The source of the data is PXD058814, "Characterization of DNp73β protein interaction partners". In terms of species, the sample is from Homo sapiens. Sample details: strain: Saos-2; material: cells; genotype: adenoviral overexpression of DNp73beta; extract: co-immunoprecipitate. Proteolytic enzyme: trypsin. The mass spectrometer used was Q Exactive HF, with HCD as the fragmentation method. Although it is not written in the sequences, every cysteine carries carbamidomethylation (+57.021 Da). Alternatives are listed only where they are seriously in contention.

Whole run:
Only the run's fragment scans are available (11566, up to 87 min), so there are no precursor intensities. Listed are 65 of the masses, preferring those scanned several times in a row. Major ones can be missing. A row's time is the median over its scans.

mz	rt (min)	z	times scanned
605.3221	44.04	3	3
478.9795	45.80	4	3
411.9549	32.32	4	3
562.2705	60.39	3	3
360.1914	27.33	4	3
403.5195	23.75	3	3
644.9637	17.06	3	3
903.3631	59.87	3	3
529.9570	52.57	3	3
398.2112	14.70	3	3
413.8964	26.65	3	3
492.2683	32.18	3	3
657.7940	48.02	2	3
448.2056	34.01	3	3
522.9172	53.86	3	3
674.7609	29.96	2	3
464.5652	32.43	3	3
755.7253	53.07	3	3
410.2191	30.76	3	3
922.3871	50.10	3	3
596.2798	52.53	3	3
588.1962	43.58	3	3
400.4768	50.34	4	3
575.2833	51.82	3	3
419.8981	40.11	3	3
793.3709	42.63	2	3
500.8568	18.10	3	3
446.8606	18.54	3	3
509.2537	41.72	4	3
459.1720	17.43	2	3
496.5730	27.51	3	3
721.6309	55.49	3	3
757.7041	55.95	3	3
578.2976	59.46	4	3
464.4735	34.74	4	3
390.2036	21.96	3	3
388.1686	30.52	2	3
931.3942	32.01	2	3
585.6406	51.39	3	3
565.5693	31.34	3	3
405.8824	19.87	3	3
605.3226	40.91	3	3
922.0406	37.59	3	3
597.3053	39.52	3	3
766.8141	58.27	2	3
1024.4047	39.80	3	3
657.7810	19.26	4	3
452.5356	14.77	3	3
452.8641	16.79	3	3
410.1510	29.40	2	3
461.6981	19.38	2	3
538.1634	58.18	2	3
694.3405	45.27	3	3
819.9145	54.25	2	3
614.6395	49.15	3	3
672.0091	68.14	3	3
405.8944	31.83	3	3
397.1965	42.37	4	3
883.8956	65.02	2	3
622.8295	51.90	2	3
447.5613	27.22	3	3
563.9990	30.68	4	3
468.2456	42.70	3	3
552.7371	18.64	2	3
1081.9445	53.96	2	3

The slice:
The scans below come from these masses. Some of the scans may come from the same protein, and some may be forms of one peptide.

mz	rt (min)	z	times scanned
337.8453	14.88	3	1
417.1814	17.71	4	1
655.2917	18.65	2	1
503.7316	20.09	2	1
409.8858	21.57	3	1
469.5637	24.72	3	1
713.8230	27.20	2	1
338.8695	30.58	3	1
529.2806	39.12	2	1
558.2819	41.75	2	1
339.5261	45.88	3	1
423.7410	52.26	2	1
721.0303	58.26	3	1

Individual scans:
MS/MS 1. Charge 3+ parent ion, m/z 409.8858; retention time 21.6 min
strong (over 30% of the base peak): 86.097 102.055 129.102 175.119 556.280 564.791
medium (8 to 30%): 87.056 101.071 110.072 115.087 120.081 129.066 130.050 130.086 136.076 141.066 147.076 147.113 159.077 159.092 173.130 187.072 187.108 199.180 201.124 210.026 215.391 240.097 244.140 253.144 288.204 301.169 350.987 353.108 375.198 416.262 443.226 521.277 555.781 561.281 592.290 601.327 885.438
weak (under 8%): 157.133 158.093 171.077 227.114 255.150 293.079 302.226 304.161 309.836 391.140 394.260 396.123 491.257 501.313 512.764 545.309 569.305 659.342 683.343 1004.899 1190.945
Peaks accounted for:
ion	m/z
y1 +R	175.12
y2 +L	288.20
y3 +Q	416.26
y4 +E	545.31
y5 +N	659.34
y7 +PE	885.44
y7²⁺	443.23
y8²⁺ +R	521.28
y9²⁺ +S	564.79
b2 +VS	187.11
b5 +RPE	569.31
b6 +N	683.34
y1-NH3	158.09
y8-NH3²⁺	512.76
y9-H2O²⁺	555.78
y9-NH3²⁺	556.28
int(SR)	244.14
Imm-L/I	86.10
Imm-N	87.06
Imm-Q	101.07
Imm-E	102.06
Best hit: VSRPENEQLR
Probability correct: 99%
Protein: Protein LSM14 homolog A (LSM14A, Q8ND56)

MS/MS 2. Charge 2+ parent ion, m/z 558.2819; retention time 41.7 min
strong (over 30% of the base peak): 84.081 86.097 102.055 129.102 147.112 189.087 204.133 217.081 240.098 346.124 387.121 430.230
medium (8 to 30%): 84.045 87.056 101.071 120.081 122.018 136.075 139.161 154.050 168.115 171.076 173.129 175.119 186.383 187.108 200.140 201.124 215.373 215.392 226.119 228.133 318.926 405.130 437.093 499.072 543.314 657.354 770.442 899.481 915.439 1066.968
Peaks accounted for:
ion	m/z
y1 +K	147.11
y2 +G	204.13
y4 +PE	430.23
y5 +L	543.31
y6 +N	657.35
y7 +L	770.44
y8 +E	899.48
b2 +SE	217.08
b3 +E	346.12
y1-H2O	129.10
y2-NH3	187.11
a2	189.09
int(LN-CO)	200.14
int(LN)	228.13
Imm-E-H2O	84.05
Imm-K-NH3	84.08
Imm-L/I	86.10
Imm-N	87.06
Imm-E	102.06
Best hit: SEELNLPEGK
Probability correct: 99%
Protein: Unconventional myosin-XVIIIa (MYO18A, Q92614)

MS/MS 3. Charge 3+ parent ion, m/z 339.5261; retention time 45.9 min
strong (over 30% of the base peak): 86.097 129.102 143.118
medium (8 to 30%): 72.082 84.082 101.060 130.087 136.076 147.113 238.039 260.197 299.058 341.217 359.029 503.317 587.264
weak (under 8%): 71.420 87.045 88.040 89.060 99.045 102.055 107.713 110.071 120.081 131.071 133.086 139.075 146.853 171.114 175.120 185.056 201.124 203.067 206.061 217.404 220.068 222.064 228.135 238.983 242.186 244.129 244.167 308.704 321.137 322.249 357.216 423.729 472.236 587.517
Peaks accounted for:
ion	m/z
y1 +K	147.11
y2 +L	260.20
y4 +KD	503.32
y5²⁺ +I	308.70
y7²⁺ +DD	423.73
b2 +GL	171.11
y1-H2O	129.10
y1-NH3	130.09
y2-H2O	242.19
y3-H2O	357.22
a2	143.12
int(KD)	244.13
Imm-K-NH3	84.08
Imm-L/I	86.10
Imm-D	88.04
Best hit: GLDDIKDLK
Probability correct: 98%
Protein: Helicase MOV-10 (MOV10, Q9HCE1)

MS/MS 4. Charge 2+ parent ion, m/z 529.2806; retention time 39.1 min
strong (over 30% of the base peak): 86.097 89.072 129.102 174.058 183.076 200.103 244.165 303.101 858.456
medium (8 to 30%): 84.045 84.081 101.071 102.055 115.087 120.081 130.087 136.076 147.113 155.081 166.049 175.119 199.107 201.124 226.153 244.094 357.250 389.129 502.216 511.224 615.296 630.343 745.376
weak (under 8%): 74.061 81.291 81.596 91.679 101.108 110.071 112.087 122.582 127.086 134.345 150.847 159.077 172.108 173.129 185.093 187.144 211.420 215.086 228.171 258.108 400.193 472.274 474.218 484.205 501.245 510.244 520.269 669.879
Peaks accounted for:
ion	m/z
y1 +K	147.11
y2 +P	244.17
y3 +I	357.25
y4 +D	472.27
y6 +SA	630.34
y7 +D	745.38
y8 +L	858.46
b2 +AQ	200.10
y1-H2O	129.10
y1-NH3	130.09
y2-H2O	226.15
b2-NH3	183.08
a2	172.11
precursor-H2O²⁺	520.27
int(SA)	159.08
int(DSAD)	389.13
Imm-Q-NH3	84.05
Imm-K-NH3	84.08
Imm-L/I	86.10
Imm-Q	101.07
Imm-K	101.11
Best hit: AQLDSADIPK
Probability correct: 99%
Protein: Peptidase inhibitor 15 (PI15, O43692)

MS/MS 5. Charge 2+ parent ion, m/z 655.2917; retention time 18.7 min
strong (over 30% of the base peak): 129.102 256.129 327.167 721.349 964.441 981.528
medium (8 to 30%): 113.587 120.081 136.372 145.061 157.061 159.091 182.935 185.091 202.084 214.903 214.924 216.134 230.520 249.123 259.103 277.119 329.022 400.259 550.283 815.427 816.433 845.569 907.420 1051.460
Peaks accounted for:
ion	m/z
y5	550.28
y7 +GN	721.35
y8 +W	907.42
y9 +G	964.44
y10 +S	1051.46
b2 +SG	145.06
b3 +N	259.10
y1-H2O	129.10
int(NS)	202.08
Imm-W	159.09
Best hit: SGNSGWGNSTNTK
Probability correct: 99%
Protein: Trinucleotide repeat-containing gene 6C protein (TNRC6C, Q9HCJ0)

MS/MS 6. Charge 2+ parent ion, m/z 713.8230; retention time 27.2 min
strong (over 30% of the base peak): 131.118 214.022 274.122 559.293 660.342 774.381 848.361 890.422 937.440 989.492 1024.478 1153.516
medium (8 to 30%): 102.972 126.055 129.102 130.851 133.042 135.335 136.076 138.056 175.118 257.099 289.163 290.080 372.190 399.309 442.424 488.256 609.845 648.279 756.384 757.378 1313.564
Peaks accounted for:
ion	m/z
y1 +R	175.12
y3 +GG	289.16
y5 +QA	488.26
y6 +A	559.29
y7 +T	660.34
y8 +N	774.38
y9 +Y	937.44
y10 +S	1024.48
y11 +E	1153.52
y12 +C	1313.56
b2 +IC	274.12
y8-H2O	756.38
y12-H2O²⁺	648.28
int(CE)	290.08
int(TAQA)	372.19
Imm-C(cam)	133.04
Imm-Y	136.08
Best hit: ICESYNTAQAGGR
Probability correct: 99%
Protein: RING finger and CHY zinc finger domain-containing protein 1 (RCHY1, Q96PM5)

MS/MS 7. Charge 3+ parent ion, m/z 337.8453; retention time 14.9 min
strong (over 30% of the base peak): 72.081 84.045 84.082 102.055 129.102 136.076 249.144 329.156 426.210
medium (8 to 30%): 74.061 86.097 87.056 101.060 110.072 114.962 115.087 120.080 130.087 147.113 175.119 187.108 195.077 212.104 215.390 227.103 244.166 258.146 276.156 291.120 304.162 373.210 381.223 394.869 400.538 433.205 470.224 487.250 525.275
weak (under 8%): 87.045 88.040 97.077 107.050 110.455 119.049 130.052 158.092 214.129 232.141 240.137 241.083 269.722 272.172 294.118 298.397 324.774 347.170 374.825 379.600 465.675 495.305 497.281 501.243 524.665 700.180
Peaks accounted for:
ion	m/z
y1 +K	147.11
y1²⁺	74.06
y2 +E	276.16
y3 +P	373.21
y3²⁺	187.11
y4 +N	487.25
b2 +GR	214.13
b3 +D	329.16
b4 +P	426.21
b5 +V	525.28
b8²⁺ +NPE	433.21
y1-H2O	129.10
y1-NH3	130.09
y2-H2O	258.15
y4-NH3	470.22
a5	497.28
Imm-V	72.08
Imm-E-H2O	84.05
Imm-K-NH3	84.08
Imm-N	87.06
Imm-D	88.04
Imm-E	102.06
Best hit: GRDPVNPEK
Probability correct: 99%
Protein: Multifunctional procollagen lysine hydroxylase and glycosyltransferase LH3 (PLOD3, O60568)

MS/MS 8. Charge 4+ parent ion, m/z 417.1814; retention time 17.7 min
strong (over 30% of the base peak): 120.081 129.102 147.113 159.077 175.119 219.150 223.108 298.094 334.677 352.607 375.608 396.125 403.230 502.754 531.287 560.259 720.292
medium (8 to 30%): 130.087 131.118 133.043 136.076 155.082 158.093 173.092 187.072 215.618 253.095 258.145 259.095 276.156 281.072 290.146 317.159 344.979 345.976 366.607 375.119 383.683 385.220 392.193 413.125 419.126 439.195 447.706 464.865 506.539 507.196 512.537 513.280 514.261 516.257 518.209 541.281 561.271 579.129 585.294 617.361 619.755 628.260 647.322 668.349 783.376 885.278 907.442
Peaks accounted for:
ion	m/z
y1 +R	175.12
y2 +D	290.15
y3 +L	403.23
y4 +Q	531.29
y5 +H	668.35
y5²⁺	334.68
y6 +D	783.38
y6²⁺	392.19
y10²⁺	628.26
y11³⁺ +H	464.87
y12³⁺ +C	518.21
y1-NH3	158.09
y3-H2O	385.22
y4-H2O	513.28
y4-NH3	514.26
y6-NH3²⁺	383.68
y7-H2O²⁺	447.71
y10-NH3²⁺	619.76
int(CHD)	413.13
Imm-C(cam)	133.04
Best hit: LCHDNNEDHQLDR
Probability correct: 99%
Protein: RING finger and CHY zinc finger domain-containing protein 1 (RCHY1, Q96PM5)

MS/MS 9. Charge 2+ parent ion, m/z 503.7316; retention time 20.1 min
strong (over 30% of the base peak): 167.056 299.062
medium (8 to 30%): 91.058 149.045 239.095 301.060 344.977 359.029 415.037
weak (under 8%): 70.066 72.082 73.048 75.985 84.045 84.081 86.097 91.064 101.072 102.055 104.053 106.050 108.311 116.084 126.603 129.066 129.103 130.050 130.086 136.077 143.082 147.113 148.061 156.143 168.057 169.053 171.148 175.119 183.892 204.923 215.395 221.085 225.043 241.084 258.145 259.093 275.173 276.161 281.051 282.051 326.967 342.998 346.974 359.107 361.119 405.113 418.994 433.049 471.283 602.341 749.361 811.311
Peaks accounted for: nothing assigned
Best hit: unknown

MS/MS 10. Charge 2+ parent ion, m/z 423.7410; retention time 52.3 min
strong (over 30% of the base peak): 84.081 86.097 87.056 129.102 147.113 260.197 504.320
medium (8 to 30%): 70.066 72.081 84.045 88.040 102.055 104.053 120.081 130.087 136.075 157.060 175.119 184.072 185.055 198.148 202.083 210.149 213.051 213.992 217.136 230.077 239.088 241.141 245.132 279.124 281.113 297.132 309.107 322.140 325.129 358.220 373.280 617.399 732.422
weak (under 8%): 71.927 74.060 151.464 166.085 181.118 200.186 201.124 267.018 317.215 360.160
Peaks accounted for: nothing assigned
Best hit: unidentified

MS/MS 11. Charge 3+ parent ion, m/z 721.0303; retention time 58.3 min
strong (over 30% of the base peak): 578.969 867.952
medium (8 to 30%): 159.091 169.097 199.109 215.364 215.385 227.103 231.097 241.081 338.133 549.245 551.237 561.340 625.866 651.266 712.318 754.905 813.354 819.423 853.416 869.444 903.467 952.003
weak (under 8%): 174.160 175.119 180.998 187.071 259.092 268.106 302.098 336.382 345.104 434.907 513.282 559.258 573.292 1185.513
Peaks accounted for:
ion	m/z
y1 +R	175.12
y9²⁺	561.34
y10²⁺ +E	625.87
y12²⁺ +EE	754.91
y13²⁺ +E	819.42
y14²⁺ +P	867.95
y15²⁺ +A	903.47
y16²⁺ +P	952.00
b2 +EE	259.09
b2-H2O	241.08
b3-H2O	338.13
a2	231.10
int(PA)	169.10
int(EP-CO)	199.11
int(EP)	227.10
Best hit: EEPAPEEEEPLLLQRPER
Probability correct: 90%
Protein: U3 small nucleolar RNA-associated protein 14 homolog A (UTP14A, Q9BVJ6)

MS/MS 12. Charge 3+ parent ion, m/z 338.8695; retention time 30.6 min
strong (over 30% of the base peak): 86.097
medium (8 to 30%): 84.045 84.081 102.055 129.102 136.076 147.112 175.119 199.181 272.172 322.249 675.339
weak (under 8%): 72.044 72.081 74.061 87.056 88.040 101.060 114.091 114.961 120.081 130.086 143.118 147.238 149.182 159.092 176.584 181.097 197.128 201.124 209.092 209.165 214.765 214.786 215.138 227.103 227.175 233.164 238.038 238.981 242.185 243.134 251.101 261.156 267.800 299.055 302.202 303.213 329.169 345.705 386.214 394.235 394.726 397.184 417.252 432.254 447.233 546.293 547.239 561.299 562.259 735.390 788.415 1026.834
Peaks accounted for:
ion	m/z
y1 +K	147.11
y1²⁺	74.06
y2 +R	303.21
y3 +N	417.25
y4 +E	546.29
y5 +E	675.34
y6 +I	788.42
b2 +IL	227.18
y1-H2O	129.10
y1-NH3	130.09
y5-H2O²⁺	329.17
b2-H2O	209.17
b3-H2O	322.25
a2	199.18
int(IE-CO)	215.14
int(IE)	243.13
Imm-E-H2O	84.05
Imm-K-NH3	84.08
Imm-L/I	86.10
Imm-N	87.06
Imm-E	102.06
Best hit: ILIEENRK
Probability correct: 99%
Protein: Multifunctional procollagen lysine hydroxylase and glycosyltransferase LH3 (PLOD3, O60568)

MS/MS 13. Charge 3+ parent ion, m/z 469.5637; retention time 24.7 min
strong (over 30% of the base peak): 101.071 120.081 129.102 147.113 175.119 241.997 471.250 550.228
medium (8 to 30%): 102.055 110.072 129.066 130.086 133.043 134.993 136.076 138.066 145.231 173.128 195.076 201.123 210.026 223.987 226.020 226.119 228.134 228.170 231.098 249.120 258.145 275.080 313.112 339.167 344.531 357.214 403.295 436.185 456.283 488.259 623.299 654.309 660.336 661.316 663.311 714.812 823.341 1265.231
Peaks accounted for:
ion	m/z
y1 +K	147.11
y3 +CE	436.19
y4 +N	550.23
y5 +I	663.31
y6 +C	823.34
y10²⁺	654.31
b2 +VK	228.17
b3 +E	357.21
b4 +V	456.28
y1-H2O	129.10
y1-NH3	130.09
y2-H2O	258.15
Imm-Q	101.07
Imm-E	102.06
Imm-C(cam)	133.04
Best hit: VKEVQCINCEK
Probability correct: 99%
Protein: RING finger and CHY zinc finger domain-containing protein 1 (RCHY1, Q96PM5)

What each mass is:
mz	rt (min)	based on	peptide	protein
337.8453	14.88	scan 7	GRDPVNPEK	PLOD3
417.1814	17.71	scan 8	LCHDNNEDHQLDR	RCHY1
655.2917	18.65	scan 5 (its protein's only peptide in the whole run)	SGNSGWGNSTNTK	TNRC6C (rests on one peptide)
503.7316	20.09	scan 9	unlabelled	-
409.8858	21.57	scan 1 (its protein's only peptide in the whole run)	VSRPENEQLR	LSM14A (rests on one peptide)
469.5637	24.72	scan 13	VKEVQCINCEK	RCHY1
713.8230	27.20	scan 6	ICESYNTAQAGGR	RCHY1
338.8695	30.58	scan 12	ILIEENRK	PLOD3
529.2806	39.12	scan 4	AQLDSADIPK	PI15
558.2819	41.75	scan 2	SEELNLPEGK	MYO18A
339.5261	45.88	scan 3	GLDDIKDLK	MOV10
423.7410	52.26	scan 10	unlabelled	-
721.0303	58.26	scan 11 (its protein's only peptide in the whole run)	EEPAPEEEEPLLLQRPER	UTP14A (rests on one peptide)

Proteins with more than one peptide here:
- Scans 6, 8 and 13: 3 peptides of RING finger and CHY zinc finger domain-containing protein 1 (RCHY1, Q96PM5). These scans cover residues 42-54, 57-67 and 242-254 of its 261 residues.
- Scans 7 and 12: 2 peptides of Multifunctional procollagen lysine hydroxylase and glycosyltransferase LH3 (PLOD3, O60568). These scans cover residues 30-38 and 405-412 of its 738 residues.